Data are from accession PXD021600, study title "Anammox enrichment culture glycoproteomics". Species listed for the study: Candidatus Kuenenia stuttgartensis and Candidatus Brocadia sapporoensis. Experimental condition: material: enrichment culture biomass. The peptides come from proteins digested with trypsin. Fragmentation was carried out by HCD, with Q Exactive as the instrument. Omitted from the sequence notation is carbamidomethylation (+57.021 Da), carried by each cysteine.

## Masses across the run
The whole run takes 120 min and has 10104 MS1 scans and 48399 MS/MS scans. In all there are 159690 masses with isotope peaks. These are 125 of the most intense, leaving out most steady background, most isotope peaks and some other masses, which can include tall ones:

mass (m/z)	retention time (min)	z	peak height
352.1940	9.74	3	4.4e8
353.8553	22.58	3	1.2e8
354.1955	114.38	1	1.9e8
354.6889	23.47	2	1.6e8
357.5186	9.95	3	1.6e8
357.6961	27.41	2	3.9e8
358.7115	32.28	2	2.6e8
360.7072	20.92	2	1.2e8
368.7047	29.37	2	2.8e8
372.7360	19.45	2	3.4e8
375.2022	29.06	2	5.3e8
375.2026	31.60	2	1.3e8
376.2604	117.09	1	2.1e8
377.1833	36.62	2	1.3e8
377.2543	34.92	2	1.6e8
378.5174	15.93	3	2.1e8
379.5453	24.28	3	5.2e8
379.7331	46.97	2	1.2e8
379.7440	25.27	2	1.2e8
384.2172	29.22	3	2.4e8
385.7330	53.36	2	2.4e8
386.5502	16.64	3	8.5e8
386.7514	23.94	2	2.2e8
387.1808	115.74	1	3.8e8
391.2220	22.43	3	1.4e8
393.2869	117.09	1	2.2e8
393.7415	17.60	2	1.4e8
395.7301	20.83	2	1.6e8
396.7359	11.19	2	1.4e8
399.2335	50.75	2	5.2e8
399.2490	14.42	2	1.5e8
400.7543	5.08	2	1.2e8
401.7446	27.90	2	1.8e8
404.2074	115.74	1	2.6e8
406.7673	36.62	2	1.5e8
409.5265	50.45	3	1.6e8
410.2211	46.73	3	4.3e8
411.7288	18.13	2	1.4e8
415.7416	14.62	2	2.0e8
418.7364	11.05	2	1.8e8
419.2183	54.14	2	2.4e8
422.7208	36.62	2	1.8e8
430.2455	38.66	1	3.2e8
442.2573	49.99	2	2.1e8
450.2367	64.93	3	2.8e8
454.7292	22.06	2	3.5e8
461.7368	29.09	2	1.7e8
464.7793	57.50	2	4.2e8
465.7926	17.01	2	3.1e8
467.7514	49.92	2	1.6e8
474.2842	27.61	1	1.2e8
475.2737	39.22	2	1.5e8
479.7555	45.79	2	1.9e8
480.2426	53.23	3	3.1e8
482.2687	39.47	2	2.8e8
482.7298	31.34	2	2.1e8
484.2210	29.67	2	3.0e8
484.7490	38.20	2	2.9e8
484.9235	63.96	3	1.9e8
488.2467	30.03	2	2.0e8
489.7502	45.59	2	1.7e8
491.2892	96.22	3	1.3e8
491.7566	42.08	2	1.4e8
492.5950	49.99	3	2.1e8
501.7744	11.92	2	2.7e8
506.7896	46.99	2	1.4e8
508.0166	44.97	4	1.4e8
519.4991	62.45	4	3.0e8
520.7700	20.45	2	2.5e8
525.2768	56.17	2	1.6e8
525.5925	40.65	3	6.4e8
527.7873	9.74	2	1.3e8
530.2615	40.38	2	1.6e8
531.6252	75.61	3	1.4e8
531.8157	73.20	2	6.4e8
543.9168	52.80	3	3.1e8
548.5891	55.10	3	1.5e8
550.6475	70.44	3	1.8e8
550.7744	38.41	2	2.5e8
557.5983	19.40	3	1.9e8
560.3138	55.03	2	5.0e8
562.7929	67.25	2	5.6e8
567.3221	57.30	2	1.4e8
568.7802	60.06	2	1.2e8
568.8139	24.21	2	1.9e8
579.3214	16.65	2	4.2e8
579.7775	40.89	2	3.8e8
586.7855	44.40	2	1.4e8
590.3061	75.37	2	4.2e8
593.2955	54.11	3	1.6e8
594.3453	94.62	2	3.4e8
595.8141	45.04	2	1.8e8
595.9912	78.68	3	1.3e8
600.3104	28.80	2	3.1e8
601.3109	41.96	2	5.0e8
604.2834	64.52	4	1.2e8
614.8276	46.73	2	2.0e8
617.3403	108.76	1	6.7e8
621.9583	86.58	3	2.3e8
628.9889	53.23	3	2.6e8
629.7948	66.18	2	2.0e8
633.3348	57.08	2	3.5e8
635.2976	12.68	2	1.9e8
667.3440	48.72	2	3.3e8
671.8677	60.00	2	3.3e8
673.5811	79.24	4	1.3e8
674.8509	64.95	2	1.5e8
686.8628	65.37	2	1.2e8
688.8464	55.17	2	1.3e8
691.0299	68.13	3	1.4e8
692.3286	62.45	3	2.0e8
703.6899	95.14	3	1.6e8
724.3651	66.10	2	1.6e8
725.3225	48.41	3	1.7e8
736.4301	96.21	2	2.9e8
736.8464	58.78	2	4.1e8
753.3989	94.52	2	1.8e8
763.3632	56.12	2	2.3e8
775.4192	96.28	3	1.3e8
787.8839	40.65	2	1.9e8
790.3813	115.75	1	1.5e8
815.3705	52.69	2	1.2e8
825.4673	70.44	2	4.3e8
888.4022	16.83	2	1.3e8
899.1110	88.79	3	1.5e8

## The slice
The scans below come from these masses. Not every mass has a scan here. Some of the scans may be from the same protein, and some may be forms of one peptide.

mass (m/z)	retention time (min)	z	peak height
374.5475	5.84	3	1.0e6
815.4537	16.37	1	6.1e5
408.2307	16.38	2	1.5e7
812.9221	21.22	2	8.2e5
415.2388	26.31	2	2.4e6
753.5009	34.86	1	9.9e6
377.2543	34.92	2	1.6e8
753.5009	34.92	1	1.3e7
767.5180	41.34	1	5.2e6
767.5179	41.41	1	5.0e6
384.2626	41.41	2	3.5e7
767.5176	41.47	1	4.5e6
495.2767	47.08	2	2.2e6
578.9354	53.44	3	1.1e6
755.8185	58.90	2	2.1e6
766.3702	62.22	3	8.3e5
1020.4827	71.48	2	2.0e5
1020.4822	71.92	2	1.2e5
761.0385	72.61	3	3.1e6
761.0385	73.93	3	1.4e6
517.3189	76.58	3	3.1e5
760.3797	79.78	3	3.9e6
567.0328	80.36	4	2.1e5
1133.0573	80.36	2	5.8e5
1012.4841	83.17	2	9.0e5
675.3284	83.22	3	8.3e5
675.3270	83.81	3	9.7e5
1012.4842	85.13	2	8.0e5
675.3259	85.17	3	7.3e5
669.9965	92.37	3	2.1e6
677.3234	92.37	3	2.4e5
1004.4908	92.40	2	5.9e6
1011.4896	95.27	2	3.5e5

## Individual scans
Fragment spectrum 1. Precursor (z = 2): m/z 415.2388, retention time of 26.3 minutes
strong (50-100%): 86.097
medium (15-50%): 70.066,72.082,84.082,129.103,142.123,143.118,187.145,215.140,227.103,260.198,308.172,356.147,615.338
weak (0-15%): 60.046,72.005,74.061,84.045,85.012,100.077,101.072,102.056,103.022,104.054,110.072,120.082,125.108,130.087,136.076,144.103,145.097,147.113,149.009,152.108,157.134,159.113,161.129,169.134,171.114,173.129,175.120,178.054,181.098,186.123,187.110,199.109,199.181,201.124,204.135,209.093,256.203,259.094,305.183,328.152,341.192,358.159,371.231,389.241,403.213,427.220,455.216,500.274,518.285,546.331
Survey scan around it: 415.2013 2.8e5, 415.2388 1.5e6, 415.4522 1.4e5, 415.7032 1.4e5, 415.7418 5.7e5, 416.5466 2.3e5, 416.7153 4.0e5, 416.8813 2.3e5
Peptide: LTPEEVK[Methyl] 55%; else LTPEE[Methyl]VK 10%
Positional isomers that this scan does not fully resolve.
Assigned peaks (first sequence): imm. P at 70.066 | imm. V at 72.082 | imm. T at 74.061 | imm. E-H2O at 84.045 | imm. L/I at 86.097 | imm. E at 102.056 | y1-H2O at 143.118 | y1-NH3 at 144.103 | y1 at 161.129 | TP-CO internal at 171.114 | TP-H2O internal at 181.098 | a2 at 187.145 | TP internal at 199.109 | PE-H2O internal at 209.093 | b2 at 215.140 | PE internal at 227.103 | EE internal at 259.094 | y2 at 260.198 | y5²⁺ at 308.172 | TPE internal at 328.152 | PEE internal at 356.147 | y3-H2O at 371.231 | y3 at 389.241 | PEEV internal at 455.216 | y4-H2O at 500.274 | y4 at 518.285 | y5 at 615.338

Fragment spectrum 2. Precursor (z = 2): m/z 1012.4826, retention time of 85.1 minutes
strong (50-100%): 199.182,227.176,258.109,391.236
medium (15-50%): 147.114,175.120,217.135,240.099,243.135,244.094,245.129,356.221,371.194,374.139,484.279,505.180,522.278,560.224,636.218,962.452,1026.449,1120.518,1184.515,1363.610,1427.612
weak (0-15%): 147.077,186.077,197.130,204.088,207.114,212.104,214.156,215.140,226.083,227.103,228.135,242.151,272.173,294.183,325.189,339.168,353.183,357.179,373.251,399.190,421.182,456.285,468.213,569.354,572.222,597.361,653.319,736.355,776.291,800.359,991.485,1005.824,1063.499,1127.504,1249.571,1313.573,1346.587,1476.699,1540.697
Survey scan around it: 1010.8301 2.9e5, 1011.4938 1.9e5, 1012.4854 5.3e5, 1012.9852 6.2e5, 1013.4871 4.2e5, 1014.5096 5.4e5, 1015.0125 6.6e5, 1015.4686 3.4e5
Peptide: IIEQINEGTPEM[Oxidation]MMPFK 95%; else IIEQINEGTPEMM[Oxidation]MPFK 5%
Positional isomers that this scan does not fully resolve.
Assigned peaks (first sequence): y1 at 147.114 | a2 at 199.182 | QI-CO internal at 214.156 | IE-CO internal at 215.140 | PF-CO internal at 217.135 | NE-H2O internal at 226.083 | PE internal at 227.103 | b2 at 227.176 | IN internal at 228.135 | EQ-H2O internal at 240.099 | QI internal at 242.151 | IE internal at 243.135 | NE internal at 244.094 | PF internal at 245.129 | EQ internal at 258.109 | y2 at 294.183 | INE-H2O internal at 339.168 | IEQ-H2O internal at 353.183 | b3 at 356.221 | INE internal at 357.179 | IEQ internal at 371.194 | PEM[Oxidation] internal at 374.139 | y3 at 391.236 | a4 at 456.285 | b4 at 484.279 | PEM[Oxidation]M internal at 505.180 | y4 at 522.278 | b5 at 597.361 | PEM[Oxidation]MM internal at 636.218 | y5 at 653.319 | y6-CH4SO at 736.355 | y6 at 800.359 | y8-CH4SO at 962.452 | y8 at 1026.449 | y9-CH4SO at 1063.499 | y10-CH4SO at 1120.518 | y9 at 1127.504 | y10 at 1184.515 | y11-CH4SO at 1249.571 | y11 at 1313.573 | y12-CH4SO at 1363.610 | y12 at 1427.612 | y13-CH4SO at 1476.699 | y13 at 1540.697

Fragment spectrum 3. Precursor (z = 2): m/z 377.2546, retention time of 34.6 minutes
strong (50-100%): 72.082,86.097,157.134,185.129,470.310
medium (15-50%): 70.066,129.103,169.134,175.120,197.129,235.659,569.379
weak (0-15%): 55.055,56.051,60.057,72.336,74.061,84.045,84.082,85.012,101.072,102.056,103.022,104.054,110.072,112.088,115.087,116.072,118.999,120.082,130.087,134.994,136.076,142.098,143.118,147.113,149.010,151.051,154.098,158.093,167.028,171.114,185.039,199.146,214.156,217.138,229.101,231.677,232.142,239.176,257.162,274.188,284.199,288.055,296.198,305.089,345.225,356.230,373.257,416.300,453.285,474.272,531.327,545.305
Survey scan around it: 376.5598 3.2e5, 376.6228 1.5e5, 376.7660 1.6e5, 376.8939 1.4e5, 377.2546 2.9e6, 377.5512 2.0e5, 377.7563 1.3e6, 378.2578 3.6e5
Peptide: ALVPVVR 70%
Assigned peaks: imm. P at 70.066 | imm. V at 72.082 | imm. L/I at 86.097 | imm. R-NH3 at 112.088 | a2 at 157.134 | y1-NH3 at 158.093 | VP-CO internal at 169.134 | y1 at 175.120 | b2 at 185.129 | VP internal at 197.129 | VV internal at 199.146 | y4²⁺ at 235.659 | y2-NH3 at 257.162 | y2 at 274.188 | b3 at 284.199 | VPV internal at 296.198 | y3-NH3 at 356.230 | y3 at 373.257 | y4-NH3 at 453.285 | y4 at 470.310 | y5 at 569.379

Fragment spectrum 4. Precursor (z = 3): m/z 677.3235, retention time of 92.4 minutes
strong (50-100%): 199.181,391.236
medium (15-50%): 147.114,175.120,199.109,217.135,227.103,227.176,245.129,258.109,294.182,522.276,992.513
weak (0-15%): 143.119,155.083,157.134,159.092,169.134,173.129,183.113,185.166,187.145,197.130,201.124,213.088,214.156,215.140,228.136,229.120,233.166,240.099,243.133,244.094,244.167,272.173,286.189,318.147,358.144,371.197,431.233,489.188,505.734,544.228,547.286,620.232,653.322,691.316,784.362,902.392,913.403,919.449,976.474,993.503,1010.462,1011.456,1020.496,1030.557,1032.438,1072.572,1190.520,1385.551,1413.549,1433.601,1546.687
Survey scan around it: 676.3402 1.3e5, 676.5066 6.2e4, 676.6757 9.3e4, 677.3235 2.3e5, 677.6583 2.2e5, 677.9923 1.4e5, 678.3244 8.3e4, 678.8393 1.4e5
Compared with scan 2, this peptide measures about 6.00 Da heavier. Shared peaks include that scan's b2, y1, y2, y3, y4 and y5. Shifted by that mass: scan 2's y12 to 1433.601, y13 to 1546.687.
Peptide: IIEQINEGTPEMMMPFK + a sodium ion in place of a proton (+21.982 Da) (site open) 90%
Assigned peaks: y1 at 147.114 | TP internal at 199.109 | a2 at 199.181 | IE-CO internal at 215.140 | PF-CO internal at 217.135 | PE internal at 227.103 | b2 at 227.176 | IN internal at 228.136 | EQ-H2O internal at 240.099 | IE internal at 243.133 | PF internal at 245.129 | EQ internal at 258.109 | y2 at 294.182 | PEM internal at 358.144 | IEQ internal at 371.197 | y3 at 391.236 | PEMM internal at 489.188 | y8²⁺ at 505.734 | y4 at 522.276 | y5 at 653.322 | y6 at 784.362 | y15²⁺ at 902.392 | y7 at 913.403 | b8 at 919.449 | a9 at 992.513 | y8 at 1010.462 | b9 at 1020.496 | y12 at 1433.601 | y13 at 1546.687

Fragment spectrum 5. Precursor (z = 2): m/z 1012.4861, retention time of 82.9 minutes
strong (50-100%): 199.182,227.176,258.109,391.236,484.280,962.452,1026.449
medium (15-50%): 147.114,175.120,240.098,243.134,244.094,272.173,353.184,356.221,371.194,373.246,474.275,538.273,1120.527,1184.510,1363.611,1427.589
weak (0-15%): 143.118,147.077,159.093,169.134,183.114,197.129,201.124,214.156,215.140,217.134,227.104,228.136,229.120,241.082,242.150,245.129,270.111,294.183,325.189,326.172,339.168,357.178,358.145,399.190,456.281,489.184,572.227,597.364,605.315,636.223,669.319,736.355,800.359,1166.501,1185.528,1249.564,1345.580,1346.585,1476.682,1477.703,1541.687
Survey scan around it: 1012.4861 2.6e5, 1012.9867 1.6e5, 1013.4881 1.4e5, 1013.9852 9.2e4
Same precursor as scan 2, but 2 min earlier. A modification may sit on another residue here, which would move the fragments between the two sites. Shared peaks include that scan's b4, b5, y1, y2, y3, y6, y8 and y10.
Peptide: IIEQINEGTPEMMM[Oxidation]PFK 98%
Assigned peaks: y1 at 147.114 | a2 at 199.182 | QI-CO internal at 214.156 | IE-CO internal at 215.140 | PF-CO internal at 217.134 | PE internal at 227.104 | b2 at 227.176 | IN internal at 228.136 | EQ-H2O internal at 240.098 | QI internal at 242.150 | IE internal at 243.134 | NE internal at 244.094 | PF internal at 245.129 | EQ internal at 258.109 | y2 at 294.183 | INE-H2O internal at 339.168 | IEQ-H2O internal at 353.184 | b3 at 356.221 | INE internal at 357.178 | PEM internal at 358.145 | IEQ internal at 371.194 | y3 at 391.236 | a4 at 456.281 | y4-CH4SO at 474.275 | b4 at 484.280 | PEMM internal at 489.184 | y4 at 538.273 | b5 at 597.364 | y5-CH4SO at 605.315 | PEMMM[Oxidation] internal at 636.223 | y5 at 669.319 | y6-CH4SO at 736.355 | y6 at 800.359 | y8-CH4SO at 962.452 | y8 at 1026.449 | y10-CH4SO at 1120.527 | y10-H2O at 1166.501 | y10 at 1184.510 | y11-CH4SO at 1249.564 | y12-CH4SO at 1363.611

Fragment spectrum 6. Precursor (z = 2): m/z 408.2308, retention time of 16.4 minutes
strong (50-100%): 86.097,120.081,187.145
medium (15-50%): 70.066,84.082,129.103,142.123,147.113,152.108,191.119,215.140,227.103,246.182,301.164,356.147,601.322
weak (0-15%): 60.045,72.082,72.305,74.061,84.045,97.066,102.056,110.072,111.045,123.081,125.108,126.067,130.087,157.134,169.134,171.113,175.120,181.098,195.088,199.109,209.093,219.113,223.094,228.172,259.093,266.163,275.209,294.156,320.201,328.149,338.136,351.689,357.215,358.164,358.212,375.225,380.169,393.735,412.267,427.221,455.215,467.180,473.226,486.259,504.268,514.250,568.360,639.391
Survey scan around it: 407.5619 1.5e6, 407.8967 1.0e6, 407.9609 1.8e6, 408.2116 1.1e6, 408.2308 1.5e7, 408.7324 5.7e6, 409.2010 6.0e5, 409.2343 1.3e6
Peptide: LTPEEVK 99%
Assigned peaks: imm. P at 70.066 | imm. V at 72.082 | imm. T at 74.061 | imm. E-H2O at 84.045 | imm. K-NH3 at 84.082 | imm. L/I at 86.097 | imm. E at 102.056 | y1-H2O at 129.103 | y1-NH3 at 130.087 | y1 at 147.113 | TP-CO internal at 171.113 | TP-H2O internal at 181.098 | a2 at 187.145 | TP internal at 199.109 | PE-H2O internal at 209.093 | b2 at 215.140 | PE internal at 227.103 | y2-H2O at 228.172 | y2 at 246.182 | EE internal at 259.093 | y5²⁺ at 301.164 | TPE internal at 328.149 | PEE-H2O internal at 338.136 | y6²⁺ at 351.689 | PEE internal at 356.147 | y3-H2O at 357.215 | EEV internal at 358.164 | y3 at 375.225 | PEEV internal at 455.215 | y4-H2O at 486.259 | y4 at 504.268 | y5 at 601.322

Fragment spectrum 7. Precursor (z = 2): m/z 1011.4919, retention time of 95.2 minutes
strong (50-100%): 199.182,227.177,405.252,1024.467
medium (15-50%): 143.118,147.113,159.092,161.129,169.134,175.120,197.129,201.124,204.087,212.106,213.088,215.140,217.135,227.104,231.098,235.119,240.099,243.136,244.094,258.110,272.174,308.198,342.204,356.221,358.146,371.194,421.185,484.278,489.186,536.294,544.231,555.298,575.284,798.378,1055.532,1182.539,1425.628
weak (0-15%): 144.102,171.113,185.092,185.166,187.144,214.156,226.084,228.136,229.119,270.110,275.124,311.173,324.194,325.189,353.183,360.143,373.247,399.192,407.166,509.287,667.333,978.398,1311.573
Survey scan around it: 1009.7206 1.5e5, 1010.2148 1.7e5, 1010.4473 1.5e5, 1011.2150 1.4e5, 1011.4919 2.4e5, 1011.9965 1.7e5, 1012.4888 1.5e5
Peptide: unknown

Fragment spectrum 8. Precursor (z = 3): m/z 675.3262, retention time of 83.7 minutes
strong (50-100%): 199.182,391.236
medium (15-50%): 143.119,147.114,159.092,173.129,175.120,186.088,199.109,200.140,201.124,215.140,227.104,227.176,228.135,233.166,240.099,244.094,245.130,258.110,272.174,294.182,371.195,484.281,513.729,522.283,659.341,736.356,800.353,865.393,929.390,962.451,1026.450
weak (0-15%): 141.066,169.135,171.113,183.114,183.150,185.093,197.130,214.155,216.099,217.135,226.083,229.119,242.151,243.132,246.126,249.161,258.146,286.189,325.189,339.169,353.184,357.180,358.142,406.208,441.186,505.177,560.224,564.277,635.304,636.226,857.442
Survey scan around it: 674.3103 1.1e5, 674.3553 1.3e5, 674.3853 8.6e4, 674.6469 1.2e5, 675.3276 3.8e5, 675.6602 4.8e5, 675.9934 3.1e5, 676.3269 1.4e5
Same neutral mass as scan 5, at another charge. A modification may sit on another residue here, which would move the fragments between the two sites. The peaks in common include scan 5's b2, b4, y1, y2, y3, y6 and y8.
Peptide: IIEQINEGTPEMM[Oxidation]MPFK 55%; else IIEQINEGTPEM[Oxidation]MMPFK 40%
Positional isomers that this scan does not fully resolve.
Assigned peaks (first sequence): y1 at 147.114 | a2 at 199.182 | b2 at 227.176 | y2 at 294.182 | INE-H2O internal at 339.169 | IEQ-H2O internal at 353.184 | INE internal at 357.180 | PEM internal at 358.142 | IEQ internal at 371.195 | y3 at 391.236 | b4 at 484.281 | y8²⁺ at 513.729 | PEMM[Oxidation]M internal at 636.226 | y6-CH4SO at 736.356 | y6 at 800.353 | y7-CH4SO at 865.393 | y7 at 929.390 | y8-CH4SO at 962.451 | y8 at 1026.450

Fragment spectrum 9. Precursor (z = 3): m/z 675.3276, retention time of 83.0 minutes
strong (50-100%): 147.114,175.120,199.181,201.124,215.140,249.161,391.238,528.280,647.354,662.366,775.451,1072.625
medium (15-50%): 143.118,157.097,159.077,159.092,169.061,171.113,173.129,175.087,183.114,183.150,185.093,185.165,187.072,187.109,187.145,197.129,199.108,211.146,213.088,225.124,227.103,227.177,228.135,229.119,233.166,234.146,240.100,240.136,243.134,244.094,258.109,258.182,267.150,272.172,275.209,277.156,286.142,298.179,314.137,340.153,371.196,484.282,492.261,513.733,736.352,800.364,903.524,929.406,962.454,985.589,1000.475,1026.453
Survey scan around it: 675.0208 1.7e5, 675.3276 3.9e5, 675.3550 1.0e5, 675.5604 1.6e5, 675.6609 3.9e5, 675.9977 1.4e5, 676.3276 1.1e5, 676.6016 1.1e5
Peptide: IIEQINEGTPEMM[Oxidation]MPFK 35%; else IIEQINEGTPEMMM[Oxidation]PFK 30%; else IIEQINEGTPEM[Oxidation]MMPFK 25%
Positional isomers that this scan does not fully resolve.
Assigned peaks (first sequence): y1 at 147.114 | a2 at 199.181 | b2 at 227.177 | y2-NH3 at 277.156 | y3 at 391.238 | b4 at 484.282 | y8²⁺ at 513.733 | y6 at 800.364 | y7 at 929.406 | y8-CH4SO at 962.454 | y8 at 1026.453

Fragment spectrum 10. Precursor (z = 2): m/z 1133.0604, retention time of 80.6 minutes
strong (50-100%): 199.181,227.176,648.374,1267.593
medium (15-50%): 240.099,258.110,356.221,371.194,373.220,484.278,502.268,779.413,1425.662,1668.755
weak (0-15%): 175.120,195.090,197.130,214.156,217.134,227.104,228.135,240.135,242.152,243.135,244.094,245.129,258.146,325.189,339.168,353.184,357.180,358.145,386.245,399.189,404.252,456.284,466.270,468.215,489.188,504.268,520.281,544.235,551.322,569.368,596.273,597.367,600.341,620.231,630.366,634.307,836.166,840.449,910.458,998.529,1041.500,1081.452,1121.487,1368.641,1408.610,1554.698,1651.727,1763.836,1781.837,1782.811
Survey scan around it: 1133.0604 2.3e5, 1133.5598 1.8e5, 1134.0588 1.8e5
Compared with scan 4, this peptide measures about 235.16 Da heavier. Shared peaks include scan 4's b2. Moved by the same mass: scan 4's y12 to 1668.755 (y14 here), y13 to 1781.837 (y15 here).
Peptide: IIEQINEGTPEMMMPFKEK 99%
Assigned peaks: a2 at 199.181 | QI-CO internal at 214.156 | PF-CO internal at 217.134 | PE internal at 227.104 | b2 at 227.176 | IN internal at 228.135 | EQ-H2O internal at 240.099 | QI internal at 242.152 | IE internal at 243.135 | NE internal at 244.094 | PF internal at 245.129 | EQ internal at 258.110 | y2-H2O at 258.146 | INE-H2O internal at 339.168 | IEQ-H2O internal at 353.184 | b3 at 356.221 | INE internal at 357.180 | PEM internal at 358.145 | IEQ internal at 371.194 | y3-H2O at 386.245 | y3 at 404.252 | a4 at 456.284 | b4-H2O at 466.270 | b4 at 484.278 | PEMM internal at 489.188 | PFKE internal at 502.268 | MPFK internal at 504.268 | y4 at 551.322 | a5 at 569.368 | b5 at 597.367 | PEMMM internal at 620.231 | y5-H2O at 630.366 | y10²⁺ at 634.307 | y5 at 648.374 | y6 at 779.413 | b7 at 840.449 | y7 at 910.458 | b9 at 998.529 | y8 at 1041.500 | y10 at 1267.593 | y11 at 1368.641 | y12 at 1425.662 | y13 at 1554.698 | y14-NH3 at 1651.727 | y14 at 1668.755 | y15-H2O at 1763.836 | y15 at 1781.837

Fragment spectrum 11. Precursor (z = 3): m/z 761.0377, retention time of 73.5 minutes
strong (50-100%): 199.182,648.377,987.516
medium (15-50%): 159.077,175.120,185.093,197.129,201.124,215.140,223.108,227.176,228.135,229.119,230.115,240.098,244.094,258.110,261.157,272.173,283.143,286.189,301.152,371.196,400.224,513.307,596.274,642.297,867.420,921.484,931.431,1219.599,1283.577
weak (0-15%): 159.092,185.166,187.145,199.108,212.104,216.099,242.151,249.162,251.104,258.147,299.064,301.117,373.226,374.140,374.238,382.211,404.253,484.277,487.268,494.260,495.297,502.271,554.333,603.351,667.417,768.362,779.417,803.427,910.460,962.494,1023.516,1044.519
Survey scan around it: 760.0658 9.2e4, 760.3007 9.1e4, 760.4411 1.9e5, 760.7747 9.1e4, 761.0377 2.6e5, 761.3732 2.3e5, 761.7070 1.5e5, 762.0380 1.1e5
Against scan 10, this peptide measures about 15.99 Da heavier. The peaks in common include scan 10's b2, b4, y3, y5, y6 and y7. Moved by the same mass, divided by the ion's charge: scan 10's y10 to 1283.577, y10²⁺ to 642.297.
Peptide: IIEQINEGTPEM[Oxidation]MMPFKEK 85%
Assigned peaks: a2 at 199.182 | b2 at 227.176 | y2-H2O at 258.147 | NEG internal at 301.117 | IEQ internal at 371.196 | PFK internal at 373.226 | PEM[Oxidation] internal at 374.140 | y3 at 404.253 | b4 at 484.277 | PFKE internal at 502.271 | y10²⁺ at 642.297 | y5 at 648.377 | y6 at 779.417 | y7 at 910.460 | y10-CH4SO at 1219.599 | y10 at 1283.577

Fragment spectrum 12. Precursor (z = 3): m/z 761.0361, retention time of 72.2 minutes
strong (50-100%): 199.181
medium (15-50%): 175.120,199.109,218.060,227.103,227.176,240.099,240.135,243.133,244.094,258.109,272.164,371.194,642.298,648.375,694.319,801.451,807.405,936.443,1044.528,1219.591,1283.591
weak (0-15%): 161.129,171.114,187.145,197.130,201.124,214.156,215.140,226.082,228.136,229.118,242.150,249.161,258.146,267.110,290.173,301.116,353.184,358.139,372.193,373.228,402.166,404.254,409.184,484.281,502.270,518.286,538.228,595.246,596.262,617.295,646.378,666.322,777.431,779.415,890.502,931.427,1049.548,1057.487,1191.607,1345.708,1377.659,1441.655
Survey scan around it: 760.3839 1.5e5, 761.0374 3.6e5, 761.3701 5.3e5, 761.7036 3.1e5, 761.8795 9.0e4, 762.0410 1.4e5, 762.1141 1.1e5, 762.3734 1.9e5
Peptide: IIEQINEGTPEMM[Oxidation]MPFKEK 50%; else IIEQINEGTPEM[Oxidation]MMPFKEK 40%
Positional isomers that this scan does not fully resolve.
Assigned peaks (first sequence): a2 at 199.181 | b2 at 227.176 | y2-H2O at 258.146 | NEG internal at 301.116 | IEQ-H2O internal at 353.184 | IEQ internal at 371.194 | PFK internal at 373.228 | NEGT internal at 402.166 | y3 at 404.254 | b4 at 484.281 | PFKE internal at 502.270 | y10²⁺ at 642.298 | y5 at 648.375 | y6 at 779.415 | y8 at 1057.487 | y10-CH4SO at 1219.591 | y10 at 1283.591 | y12-CH4SO at 1377.659 | y12 at 1441.655

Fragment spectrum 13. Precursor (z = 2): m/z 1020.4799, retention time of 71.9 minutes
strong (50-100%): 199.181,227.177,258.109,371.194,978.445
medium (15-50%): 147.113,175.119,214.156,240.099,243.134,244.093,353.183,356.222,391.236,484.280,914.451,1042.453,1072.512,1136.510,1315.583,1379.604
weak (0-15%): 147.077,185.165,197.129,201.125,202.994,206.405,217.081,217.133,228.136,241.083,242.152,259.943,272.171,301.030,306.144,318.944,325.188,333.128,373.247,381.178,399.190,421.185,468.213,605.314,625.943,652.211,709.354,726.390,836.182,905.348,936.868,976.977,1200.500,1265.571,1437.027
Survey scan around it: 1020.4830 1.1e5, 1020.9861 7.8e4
Peptide: IIEQINEGTPEM[Oxidation]M[Oxidation]MPFK 35%; else IIEQINEGTPEM[Oxidation]MM[Oxidation]PFK 30%; else IIEQINEGTPEMM[Oxidation]M[Oxidation]PFK 25%
Positional isomers that this scan does not fully resolve.
Assigned peaks (first sequence): y1 at 147.113 | a2 at 199.181 | b2 at 227.177 | IEQ-H2O internal at 353.183 | b3 at 356.222 | IEQ internal at 371.194 | y3 at 391.236 | b4 at 484.280 | y5-CH4SO at 605.314 | y8-CH4SO at 978.445 | y8 at 1042.453 | y10 at 1200.500 | y12-CH4SO at 1379.604

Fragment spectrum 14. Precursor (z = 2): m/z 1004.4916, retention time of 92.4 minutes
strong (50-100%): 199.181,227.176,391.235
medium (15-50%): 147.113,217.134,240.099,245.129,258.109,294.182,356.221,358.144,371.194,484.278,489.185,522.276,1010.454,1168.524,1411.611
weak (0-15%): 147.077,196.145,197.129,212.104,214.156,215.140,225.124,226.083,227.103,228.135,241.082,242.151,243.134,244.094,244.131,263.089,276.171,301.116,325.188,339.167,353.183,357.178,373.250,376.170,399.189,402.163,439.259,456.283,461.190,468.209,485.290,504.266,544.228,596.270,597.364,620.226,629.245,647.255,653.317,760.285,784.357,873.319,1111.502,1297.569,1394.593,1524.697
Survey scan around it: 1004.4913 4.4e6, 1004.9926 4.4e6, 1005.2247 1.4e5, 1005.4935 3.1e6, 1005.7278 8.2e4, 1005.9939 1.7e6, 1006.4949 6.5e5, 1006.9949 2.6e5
Compared with scan 2, the neutral mass is about 15.98 Da lighter. Shared peaks include scan 2's b3, b4, b5, y1, y2, y3, y4 and y5. Shifted by that mass: scan 2's y8 to 1010.454, y9 to 1111.502, y10 to 1168.524, y11 to 1297.569, y12 to 1411.611.
Peptide: IIEQINEGTPEMMMPFK 99%
Assigned peaks: y1 at 147.113 | a2 at 199.181 | QI-CO internal at 214.156 | IE-CO internal at 215.140 | PF-CO internal at 217.134 | IE-H2O internal at 225.124 | NE-H2O internal at 226.083 | PE internal at 227.103 | b2 at 227.176 | IN internal at 228.135 | EQ-H2O internal at 240.099 | QI internal at 242.151 | IE internal at 243.134 | NE internal at 244.094 | PF internal at 245.129 | EQ internal at 258.109 | MM internal at 263.089 | y2-H2O at 276.171 | y2 at 294.182 | NEG internal at 301.116 | INE-H2O internal at 339.167 | IEQ-H2O internal at 353.183 | b3 at 356.221 | INE internal at 357.178 | PEM internal at 358.144 | IEQ internal at 371.194 | MPF internal at 376.170 | y3 at 391.235 | NEGT internal at 402.163 | a4 at 456.283 | b4 at 484.278 | PEMM internal at 489.185 | y4-H2O at 504.266 | y4 at 522.276 | b5 at 597.364 | PEMMM internal at 620.226 | y5 at 653.317 | y6 at 784.357 | y8 at 1010.454 | y9 at 1111.502 | y10 at 1168.524 | y11 at 1297.569 | y12-NH3 at 1394.593 | y12 at 1411.611 | y13 at 1524.697

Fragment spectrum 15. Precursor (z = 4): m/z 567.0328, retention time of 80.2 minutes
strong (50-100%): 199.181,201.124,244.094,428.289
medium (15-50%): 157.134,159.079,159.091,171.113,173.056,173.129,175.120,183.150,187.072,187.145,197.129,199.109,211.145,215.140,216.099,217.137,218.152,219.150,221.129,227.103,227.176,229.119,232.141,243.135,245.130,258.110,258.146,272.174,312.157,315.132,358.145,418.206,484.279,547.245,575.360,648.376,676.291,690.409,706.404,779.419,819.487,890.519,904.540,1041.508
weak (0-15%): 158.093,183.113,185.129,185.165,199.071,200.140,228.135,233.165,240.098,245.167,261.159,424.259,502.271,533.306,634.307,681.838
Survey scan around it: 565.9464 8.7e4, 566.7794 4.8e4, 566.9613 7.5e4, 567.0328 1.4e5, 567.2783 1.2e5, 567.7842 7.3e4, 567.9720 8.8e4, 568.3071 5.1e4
The same neutral mass as scan 10, at another charge and at about the same time. Recurring here: scan 10's b2, b4, y5, y6, y8 and y10²⁺.
Peptide: IIEQINEGTPEMMMPFKEK 90%
Assigned peaks: a2 at 199.181 | b2 at 227.176 | y2-H2O at 258.146 | b4 at 484.279 | y4-H2O at 533.306 | y10²⁺ at 634.307 | y5 at 648.376 | y6 at 779.419 | y8 at 1041.508

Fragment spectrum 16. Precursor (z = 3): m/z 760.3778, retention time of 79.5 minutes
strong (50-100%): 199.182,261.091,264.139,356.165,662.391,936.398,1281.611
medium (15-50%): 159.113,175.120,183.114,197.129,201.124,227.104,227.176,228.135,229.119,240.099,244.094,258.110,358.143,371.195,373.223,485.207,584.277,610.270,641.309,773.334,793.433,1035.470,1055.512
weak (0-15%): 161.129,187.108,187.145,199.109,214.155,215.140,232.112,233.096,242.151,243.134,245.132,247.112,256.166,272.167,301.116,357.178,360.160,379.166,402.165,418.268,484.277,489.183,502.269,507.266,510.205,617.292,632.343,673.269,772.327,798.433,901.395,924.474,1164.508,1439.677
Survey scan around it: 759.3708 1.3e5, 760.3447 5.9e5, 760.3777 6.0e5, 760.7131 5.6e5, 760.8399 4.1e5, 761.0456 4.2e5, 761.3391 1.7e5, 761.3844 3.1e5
Against scan 10, this peptide measures about 14.01 Da heavier. Recurring here: scan 10's b2 and b4. Shifted by that mass: scan 10's y3 to 418.268, y5 to 662.391, y6 to 793.433, y7 to 924.474, y8 to 1055.512.
Peptide: IIEQINEGTPEMMMPFKE[Methyl]K 55%; else IIEQINEGTPEMMMPFKEK[Methyl] 30%; else IIEQINEGTPEMMMPFK[Methyl]EK 5%
Positional isomers that this scan does not fully resolve.
Assigned peaks (first sequence): a2 at 199.182 | y3-NH3²⁺ at 201.124 | b2 at 227.176 | NEG internal at 301.116 | INE internal at 357.178 | PEM internal at 358.143 | IEQ internal at 371.195 | PFK internal at 373.223 | NEGT internal at 402.165 | y3 at 418.268 | b4 at 484.277 | PEMM internal at 489.183 | y10²⁺ at 641.309 | y5 at 662.391 | y6 at 793.433 | y7 at 924.474 | y8 at 1055.512 | y10 at 1281.611 | y12 at 1439.677

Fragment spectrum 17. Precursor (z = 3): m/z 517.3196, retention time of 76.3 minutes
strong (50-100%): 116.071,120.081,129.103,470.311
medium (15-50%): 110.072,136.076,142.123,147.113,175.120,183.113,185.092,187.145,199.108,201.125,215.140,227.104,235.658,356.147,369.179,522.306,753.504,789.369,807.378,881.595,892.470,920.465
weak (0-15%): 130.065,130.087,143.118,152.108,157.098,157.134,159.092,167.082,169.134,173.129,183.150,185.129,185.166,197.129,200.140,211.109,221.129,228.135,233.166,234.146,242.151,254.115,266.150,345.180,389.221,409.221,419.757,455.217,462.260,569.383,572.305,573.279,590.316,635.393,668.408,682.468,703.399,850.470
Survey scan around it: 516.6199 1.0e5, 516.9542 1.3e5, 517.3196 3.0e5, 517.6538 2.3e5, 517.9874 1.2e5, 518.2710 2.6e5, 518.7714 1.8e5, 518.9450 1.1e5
Relative to scan 6, this peptide measures about 734.49 Da heavier. The peaks in common include that scan's b2. Shifted by that mass, divided by the ion's charge: that scan's y1 to 881.595 (y8 here), y5²⁺ to 668.408 (y12²⁺ here).
Peptide: LTPEEVKALVPVVR 99%
Assigned peaks: y1 at 175.120 | a2 at 187.145 | b2-H2O at 197.129 | b2 at 215.140 | y4²⁺ at 235.658 | PEE internal at 356.147 | PEEV internal at 455.217 | y4 at 470.311 | y5 at 569.383 | y12²⁺ at 668.408 | y6 at 682.468 | y7 at 753.504 | b8-H2O at 850.470 | y8 at 881.595

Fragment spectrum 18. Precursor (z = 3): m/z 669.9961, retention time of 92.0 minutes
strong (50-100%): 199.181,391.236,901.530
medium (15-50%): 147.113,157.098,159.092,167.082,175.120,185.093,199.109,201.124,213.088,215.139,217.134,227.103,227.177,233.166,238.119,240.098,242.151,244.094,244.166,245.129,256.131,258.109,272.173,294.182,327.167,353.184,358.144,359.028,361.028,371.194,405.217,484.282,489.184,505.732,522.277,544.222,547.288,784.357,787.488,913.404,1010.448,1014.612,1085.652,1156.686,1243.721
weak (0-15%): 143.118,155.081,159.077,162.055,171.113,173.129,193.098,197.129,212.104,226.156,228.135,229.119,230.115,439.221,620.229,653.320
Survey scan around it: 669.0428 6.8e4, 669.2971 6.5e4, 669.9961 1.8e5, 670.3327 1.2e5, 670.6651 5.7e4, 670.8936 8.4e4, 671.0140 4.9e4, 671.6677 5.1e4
The same neutral mass as scan 14, at another charge and at about the same time. Shared peaks include scan 14's b4, y1, y2, y3, y4, y5, y6 and y8.
Peptide: IIEQINEGTPEMMMPFK 99%
Assigned peaks: y1 at 147.113 | a2 at 199.181 | b2 at 227.177 | GTP-H2O internal at 238.119 | GTP internal at 256.131 | y2 at 294.182 | y5²⁺ at 327.167 | IEQ-H2O internal at 353.184 | PEM internal at 358.144 | IEQ internal at 371.194 | y3 at 391.236 | b4 at 484.282 | PEMM internal at 489.184 | y8²⁺ at 505.732 | y4 at 522.277 | PEMMM internal at 620.229 | y5 at 653.320 | y6 at 784.357 | y7 at 913.404 | y8 at 1010.448

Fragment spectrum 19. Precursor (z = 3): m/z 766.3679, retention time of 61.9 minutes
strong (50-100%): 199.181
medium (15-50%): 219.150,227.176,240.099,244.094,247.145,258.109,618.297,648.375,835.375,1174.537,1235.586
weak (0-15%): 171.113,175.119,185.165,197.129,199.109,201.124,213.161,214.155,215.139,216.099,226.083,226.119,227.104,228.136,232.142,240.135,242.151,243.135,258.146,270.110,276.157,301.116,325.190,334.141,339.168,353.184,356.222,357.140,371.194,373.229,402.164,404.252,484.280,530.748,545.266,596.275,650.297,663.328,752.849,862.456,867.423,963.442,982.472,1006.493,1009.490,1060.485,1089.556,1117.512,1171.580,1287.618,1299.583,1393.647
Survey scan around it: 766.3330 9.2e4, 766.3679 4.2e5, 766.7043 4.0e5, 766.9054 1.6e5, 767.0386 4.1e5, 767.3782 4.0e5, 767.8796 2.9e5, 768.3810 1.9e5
Peptide: IIEQINEGTPEM[Oxidation]MM[Oxidation]PFKEK 30%; else IIEQINEGTPEM[Oxidation]M[Oxidation]MPFKEK 30%; else IIEQINEGTPEMM[Oxidation]M[Oxidation]PFKEK 30%
Positional isomers that this scan does not fully resolve.
Assigned peaks (first sequence): a2 at 199.181 | b2 at 227.176 | y2-H2O at 258.146 | y2 at 276.157 | NEG internal at 301.116 | IEQ-H2O internal at 353.184 | b3 at 356.222 | IEQ internal at 371.194 | NEGT internal at 402.164 | y3 at 404.252 | b4 at 484.280 | y10-CH4SO²⁺ at 618.297 | y5 at 648.375 | y10²⁺ at 650.297 | y7-CH4SO at 862.456 | y8-CH4SO at 1009.490 | y10-CH4SO at 1235.586 | y10 at 1299.583 | y12-CH4SO at 1393.647

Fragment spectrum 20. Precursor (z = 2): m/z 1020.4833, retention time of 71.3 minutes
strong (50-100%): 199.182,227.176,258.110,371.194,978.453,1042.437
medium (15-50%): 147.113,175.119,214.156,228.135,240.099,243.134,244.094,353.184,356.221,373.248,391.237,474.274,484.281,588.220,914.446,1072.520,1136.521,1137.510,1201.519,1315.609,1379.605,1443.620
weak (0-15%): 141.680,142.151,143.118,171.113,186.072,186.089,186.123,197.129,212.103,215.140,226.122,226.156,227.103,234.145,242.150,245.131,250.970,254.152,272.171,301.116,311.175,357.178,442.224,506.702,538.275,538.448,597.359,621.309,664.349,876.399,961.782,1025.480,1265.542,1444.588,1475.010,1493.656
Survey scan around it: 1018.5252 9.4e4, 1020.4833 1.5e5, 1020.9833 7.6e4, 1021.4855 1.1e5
Against scan 5, this peptide measures about 15.99 Da heavier. Shared peaks include scan 5's b2, b3, b4, b5, y1, y3 and y4. Moved by the same mass: that scan's y8 to 1042.437.
Peptide: IIEQINEGTPEMM[Oxidation]M[Oxidation]PFK 50%; else IIEQINEGTPEM[Oxidation]MM[Oxidation]PFK 40%
Positional isomers that this scan does not fully resolve.
Assigned peaks (first sequence): y1 at 147.113 | a2 at 199.182 | b2 at 227.176 | NEG internal at 301.116 | IEQ-H2O internal at 353.184 | b3 at 356.221 | INE internal at 357.178 | IEQ internal at 371.194 | y3 at 391.237 | y4-CH4SO at 474.274 | b4 at 484.281 | y4 at 538.275 | b5 at 597.359 | y5-CH4SO at 621.309 | y8-CH4SO at 978.453 | y8 at 1042.437 | y10-CH4SO at 1136.521 | y12-CH4SO at 1379.605 | y12 at 1443.620

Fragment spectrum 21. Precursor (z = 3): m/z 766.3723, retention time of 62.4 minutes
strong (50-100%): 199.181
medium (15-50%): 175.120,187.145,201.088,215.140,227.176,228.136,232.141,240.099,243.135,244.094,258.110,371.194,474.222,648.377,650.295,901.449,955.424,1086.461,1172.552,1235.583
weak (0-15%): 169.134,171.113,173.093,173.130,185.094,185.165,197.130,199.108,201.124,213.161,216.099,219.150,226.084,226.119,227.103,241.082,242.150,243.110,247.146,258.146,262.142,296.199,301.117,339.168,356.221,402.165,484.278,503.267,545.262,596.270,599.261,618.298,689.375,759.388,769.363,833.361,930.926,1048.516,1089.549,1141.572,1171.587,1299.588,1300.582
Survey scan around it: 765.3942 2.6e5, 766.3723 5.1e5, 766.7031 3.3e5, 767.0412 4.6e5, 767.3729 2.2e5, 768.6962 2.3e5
Peptide: IIEQINEGTPEM[Oxidation]MM[Oxidation]PFKEK 30%; else IIEQINEGTPEM[Oxidation]M[Oxidation]MPFKEK 30%; else IIEQINEGTPEMM[Oxidation]M[Oxidation]PFKEK 30%
Positional isomers that this scan does not fully resolve.
Assigned peaks (first sequence): a2 at 199.181 | b2 at 227.176 | y2-H2O at 258.146 | NEG internal at 301.117 | b3 at 356.221 | IEQ internal at 371.194 | NEGT internal at 402.165 | b4 at 484.278 | y10-CH4SO²⁺ at 618.298 | y5 at 648.377 | y10²⁺ at 650.295 | y10-CH4SO at 1235.583 | y10 at 1299.588 | y10 isotope at 1300.582

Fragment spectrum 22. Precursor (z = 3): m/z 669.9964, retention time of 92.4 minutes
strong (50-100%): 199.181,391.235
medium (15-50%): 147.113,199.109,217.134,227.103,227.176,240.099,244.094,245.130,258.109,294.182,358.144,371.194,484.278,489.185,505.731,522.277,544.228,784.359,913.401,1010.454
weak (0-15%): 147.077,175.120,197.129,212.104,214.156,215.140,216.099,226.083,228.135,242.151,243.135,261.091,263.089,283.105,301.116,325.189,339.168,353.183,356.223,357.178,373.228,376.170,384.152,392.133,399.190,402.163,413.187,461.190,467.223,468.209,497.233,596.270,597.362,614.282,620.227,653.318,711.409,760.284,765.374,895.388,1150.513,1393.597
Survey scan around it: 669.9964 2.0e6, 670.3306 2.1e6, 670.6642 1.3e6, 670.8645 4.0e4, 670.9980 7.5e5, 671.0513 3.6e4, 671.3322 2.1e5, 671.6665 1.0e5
The same precursor as scan 18 and at about the same time. Recurring here: scan 18's y2, y3, y4, y5, y6, y7, y8 and y8²⁺.
Peptide: IIEQINEGTPEMMMPFK 99%
Assigned peaks: y1 at 147.113 | TP internal at 199.109 | a2 at 199.181 | QI-CO internal at 214.156 | IE-CO internal at 215.140 | NE-CO internal at 216.099 | PF-CO internal at 217.134 | NE-H2O internal at 226.083 | PE internal at 227.103 | b2 at 227.176 | IN internal at 228.135 | EQ-H2O internal at 240.099 | QI internal at 242.151 | IE internal at 243.135 | NE internal at 244.094 | PF internal at 245.130 | EQ internal at 258.109 | EM internal at 261.091 | MM internal at 263.089 | NEG-H2O internal at 283.105 | y2 at 294.182 | NEG internal at 301.116 | INE-H2O internal at 339.168 | IEQ-H2O internal at 353.183 | b3 at 356.223 | INE internal at 357.178 | PEM internal at 358.144 | IEQ internal at 371.194 | MPF internal at 376.170 | y3 at 391.235 | EMM internal at 392.133 | NEGT internal at 402.163 | b4 at 484.278 | PEMM internal at 489.185 | y8²⁺ at 505.731 | y4 at 522.277 | b5 at 597.362 | PEMMM internal at 620.227 | y5 at 653.318 | b6 at 711.409 | y6 at 784.359 | y7-H2O at 895.388 | y7 at 913.401 | y8 at 1010.454 | y10-H2O at 1150.513 | y12-H2O at 1393.597

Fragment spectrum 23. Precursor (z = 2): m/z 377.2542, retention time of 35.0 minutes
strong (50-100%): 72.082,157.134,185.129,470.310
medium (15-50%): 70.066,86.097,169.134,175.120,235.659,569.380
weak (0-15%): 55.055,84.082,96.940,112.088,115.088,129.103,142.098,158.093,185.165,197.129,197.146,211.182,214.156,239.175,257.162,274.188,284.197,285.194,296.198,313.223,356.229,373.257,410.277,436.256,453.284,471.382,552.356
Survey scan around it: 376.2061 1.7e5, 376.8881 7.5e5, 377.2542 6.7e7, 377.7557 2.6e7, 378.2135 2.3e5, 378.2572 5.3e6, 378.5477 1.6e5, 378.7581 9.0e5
Compared with scan 17, this peptide measures about 796.44 Da lighter. Shared peaks include that scan's y1, y4, y4²⁺ and y5.
Peptide: ALVPVVR 85%
Assigned peaks: imm. P at 70.066 | imm. V at 72.082 | imm. L/I at 86.097 | imm. R-NH3 at 112.088 | a2 at 157.134 | y1-NH3 at 158.093 | VP-CO internal at 169.134 | y1 at 175.120 | b2 at 185.129 | VP internal at 197.129 | y4²⁺ at 235.659 | y2-NH3 at 257.162 | y2 at 274.188 | b3 at 284.197 | y5²⁺ at 285.194 | VPV internal at 296.198 | y3-NH3 at 356.229 | y3 at 373.257 | y4-NH3 at 453.284 | y4 at 470.310 | y5-NH3 at 552.356 | y5 at 569.380

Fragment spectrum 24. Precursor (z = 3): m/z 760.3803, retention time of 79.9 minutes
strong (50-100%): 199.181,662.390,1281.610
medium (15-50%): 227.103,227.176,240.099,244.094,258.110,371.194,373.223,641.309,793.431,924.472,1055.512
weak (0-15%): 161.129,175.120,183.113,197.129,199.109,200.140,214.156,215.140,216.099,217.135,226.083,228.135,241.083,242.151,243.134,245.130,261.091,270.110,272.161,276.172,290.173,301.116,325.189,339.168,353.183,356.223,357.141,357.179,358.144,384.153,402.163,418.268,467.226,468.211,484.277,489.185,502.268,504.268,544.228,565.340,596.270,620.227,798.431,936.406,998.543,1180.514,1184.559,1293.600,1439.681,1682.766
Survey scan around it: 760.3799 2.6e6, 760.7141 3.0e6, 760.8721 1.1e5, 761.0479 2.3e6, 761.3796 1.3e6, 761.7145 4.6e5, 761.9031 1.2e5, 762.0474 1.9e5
Against scan 10, this peptide measures about 14.01 Da heavier. Recurring here: that scan's b2, b3 and b4. Shifted by that mass: scan 10's y3 to 418.268, y4 to 565.340, y5 to 662.390, y6 to 793.431, y7 to 924.472.
Peptide: IIEQINEGTPEMMMPFKE[Methyl]K 60%; else IIEQINEGTPEMMMPFKEK[Methyl] 30%
Positional isomers that this scan does not fully resolve.
Assigned peaks (first sequence): TP internal at 199.109 | a2 at 199.181 | IN-CO internal at 200.140 | QI-CO internal at 214.156 | IE-CO internal at 215.140 | NE-CO internal at 216.099 | PF-CO internal at 217.135 | NE-H2O internal at 226.083 | PE internal at 227.103 | b2 at 227.176 | IN internal at 228.135 | EQ-H2O internal at 240.099 | QI internal at 242.151 | IE internal at 243.134 | NE internal at 244.094 | PF internal at 245.130 | EQ internal at 258.110 | EM internal at 261.091 | y2-H2O at 272.161 | FK internal at 276.172 | y2 at 290.173 | NEG internal at 301.116 | INE-H2O internal at 339.168 | IEQ-H2O internal at 353.183 | b3 at 356.223 | INE internal at 357.179 | PEM internal at 358.144 | IEQ internal at 371.194 | PFK internal at 373.223 | NEGT internal at 402.163 | y3 at 418.268 | b4 at 484.277 | PEMM internal at 489.185 | MPFK internal at 504.268 | y4 at 565.340 | PEMMM internal at 620.227 | y10²⁺ at 641.309 | y5 at 662.390 | y6 at 793.431 | y7 at 924.472 | y8 at 1055.512 | y9 at 1184.559 | y10 at 1281.610 | y12 at 1439.681 | y14 at 1682.766

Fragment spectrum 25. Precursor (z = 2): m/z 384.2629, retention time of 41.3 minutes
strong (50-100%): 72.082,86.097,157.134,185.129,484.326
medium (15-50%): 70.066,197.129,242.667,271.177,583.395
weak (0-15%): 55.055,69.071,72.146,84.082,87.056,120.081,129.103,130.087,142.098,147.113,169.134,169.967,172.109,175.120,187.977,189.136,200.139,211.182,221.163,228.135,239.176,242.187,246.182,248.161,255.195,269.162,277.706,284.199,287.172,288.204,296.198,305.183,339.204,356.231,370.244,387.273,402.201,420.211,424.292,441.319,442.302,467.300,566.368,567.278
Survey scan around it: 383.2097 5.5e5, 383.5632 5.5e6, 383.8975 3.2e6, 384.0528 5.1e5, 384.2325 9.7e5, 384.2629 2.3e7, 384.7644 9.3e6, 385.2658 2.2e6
Against scan 23, this peptide measures about 14.02 Da heavier. The peaks in common include scan 23's b2 and b3. Moved by the same mass, divided by the ion's charge: scan 23's y1 to 189.136, y2 to 288.204, y3 to 387.273, y4 to 484.326, y4²⁺ to 242.667.
Peptide: ALVPVVR[Methyl] 90%
Assigned peaks: imm. P at 70.066 | imm. V at 72.082 | imm. L/I at 86.097 | a2 at 157.134 | VP-CO internal at 169.134 | y1-NH3 at 172.109 | b2 at 185.129 | y1 at 189.136 | VP internal at 197.129 | y4²⁺ at 242.667 | y2-NH3 at 271.177 | b3 at 284.199 | y2 at 288.204 | VPV internal at 296.198 | y3-NH3 at 370.244 | y3 at 387.273 | y4-NH3 at 467.300 | y4 at 484.326 | y5-NH3 at 566.368 | y5 at 583.395

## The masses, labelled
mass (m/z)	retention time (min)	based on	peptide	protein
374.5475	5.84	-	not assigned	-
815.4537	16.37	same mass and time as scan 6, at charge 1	LTPEEVK	Cytochrome c-552 Ks_3358 (Q30JB5)
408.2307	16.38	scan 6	LTPEEVK	Cytochrome c-552 Ks_3358 (Q30JB5)
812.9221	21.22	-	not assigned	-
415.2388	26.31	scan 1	LTPEEVK[Methyl] (uncertain)	Cytochrome c-552 Ks_3358 (Q30JB5), if the peptide is right
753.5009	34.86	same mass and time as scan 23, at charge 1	ALVPVVR	Cytochrome c-552 Ks_3358 (Q30JB5)
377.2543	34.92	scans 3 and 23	ALVPVVR	Cytochrome c-552 Ks_3358 (Q30JB5)
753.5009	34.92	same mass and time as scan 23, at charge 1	ALVPVVR	Cytochrome c-552 Ks_3358 (Q30JB5)
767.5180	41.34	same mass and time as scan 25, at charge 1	ALVPVVR[Methyl]	Cytochrome c-552 Ks_3358 (Q30JB5)
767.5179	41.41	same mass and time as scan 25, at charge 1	ALVPVVR[Methyl]	Cytochrome c-552 Ks_3358 (Q30JB5)
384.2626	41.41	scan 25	ALVPVVR[Methyl]	Cytochrome c-552 Ks_3358 (Q30JB5)
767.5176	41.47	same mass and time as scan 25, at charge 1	ALVPVVR[Methyl]	Cytochrome c-552 Ks_3358 (Q30JB5)
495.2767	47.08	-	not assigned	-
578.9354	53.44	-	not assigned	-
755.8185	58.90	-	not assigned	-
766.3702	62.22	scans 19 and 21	IIEQINEGTPEM[Oxidation]MM[Oxidation]PFKEK (site uncertain)	Cytochrome c-552 Ks_3358 (Q30JB5)
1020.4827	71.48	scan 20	IIEQINEGTPEMM[Oxidation]M[Oxidation]PFK (site uncertain)	Cytochrome c-552 Ks_3358 (Q30JB5)
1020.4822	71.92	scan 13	IIEQINEGTPEM[Oxidation]M[Oxidation]MPFK (site uncertain)	Cytochrome c-552 Ks_3358 (Q30JB5)
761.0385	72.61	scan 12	IIEQINEGTPEMM[Oxidation]MPFKEK (site uncertain)	Cytochrome c-552 Ks_3358 (Q30JB5)
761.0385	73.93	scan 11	IIEQINEGTPEM[Oxidation]MMPFKEK	Cytochrome c-552 Ks_3358 (Q30JB5)
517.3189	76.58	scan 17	LTPEEVKALVPVVR	Cytochrome c-552 Ks_3358 (Q30JB5)
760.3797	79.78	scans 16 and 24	IIEQINEGTPEMMMPFKE[Methyl]K (site uncertain)	Cytochrome c-552 Ks_3358 (Q30JB5)
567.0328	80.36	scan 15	IIEQINEGTPEMMMPFKEK	Cytochrome c-552 Ks_3358 (Q30JB5)
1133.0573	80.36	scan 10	IIEQINEGTPEMMMPFKEK	Cytochrome c-552 Ks_3358 (Q30JB5)
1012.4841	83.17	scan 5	IIEQINEGTPEMMM[Oxidation]PFK	Cytochrome c-552 Ks_3358 (Q30JB5)
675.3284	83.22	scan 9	IIEQINEGTPEMM[Oxidation]MPFK (site uncertain)	Cytochrome c-552 Ks_3358 (Q30JB5)
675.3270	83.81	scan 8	IIEQINEGTPEMM[Oxidation]MPFK (site uncertain)	Cytochrome c-552 Ks_3358 (Q30JB5)
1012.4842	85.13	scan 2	IIEQINEGTPEM[Oxidation]MMPFK (site uncertain)	Cytochrome c-552 Ks_3358 (Q30JB5)
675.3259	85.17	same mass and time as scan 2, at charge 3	IIEQINEGTPEM[Oxidation]MMPFK (site uncertain)	Cytochrome c-552 Ks_3358 (Q30JB5)
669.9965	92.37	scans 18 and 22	IIEQINEGTPEMMMPFK	Cytochrome c-552 Ks_3358 (Q30JB5)
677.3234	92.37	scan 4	IIEQINEGTPEMMMPFK plus a sodium ion in place of a proton (+21.982 Da), site not determined	Cytochrome c-552 Ks_3358 (Q30JB5)
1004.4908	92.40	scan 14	IIEQINEGTPEMMMPFK	Cytochrome c-552 Ks_3358 (Q30JB5)
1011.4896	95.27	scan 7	not assigned	-

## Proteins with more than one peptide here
- Scans 2, 4, 5, 6, 8, 9, 10, 11, 12, 13, 14, 15, 16, 17, 18, 19, 20, 21, 22, 23, 24 and 25: 5 peptides of Cytochrome c-552 Ks_3358 (kustc0563, Q30JB5, Kuenenia stuttgartiensis). These scans cover residues 79-111 of its 115 residues. Scans 1 and 3 may belong here too.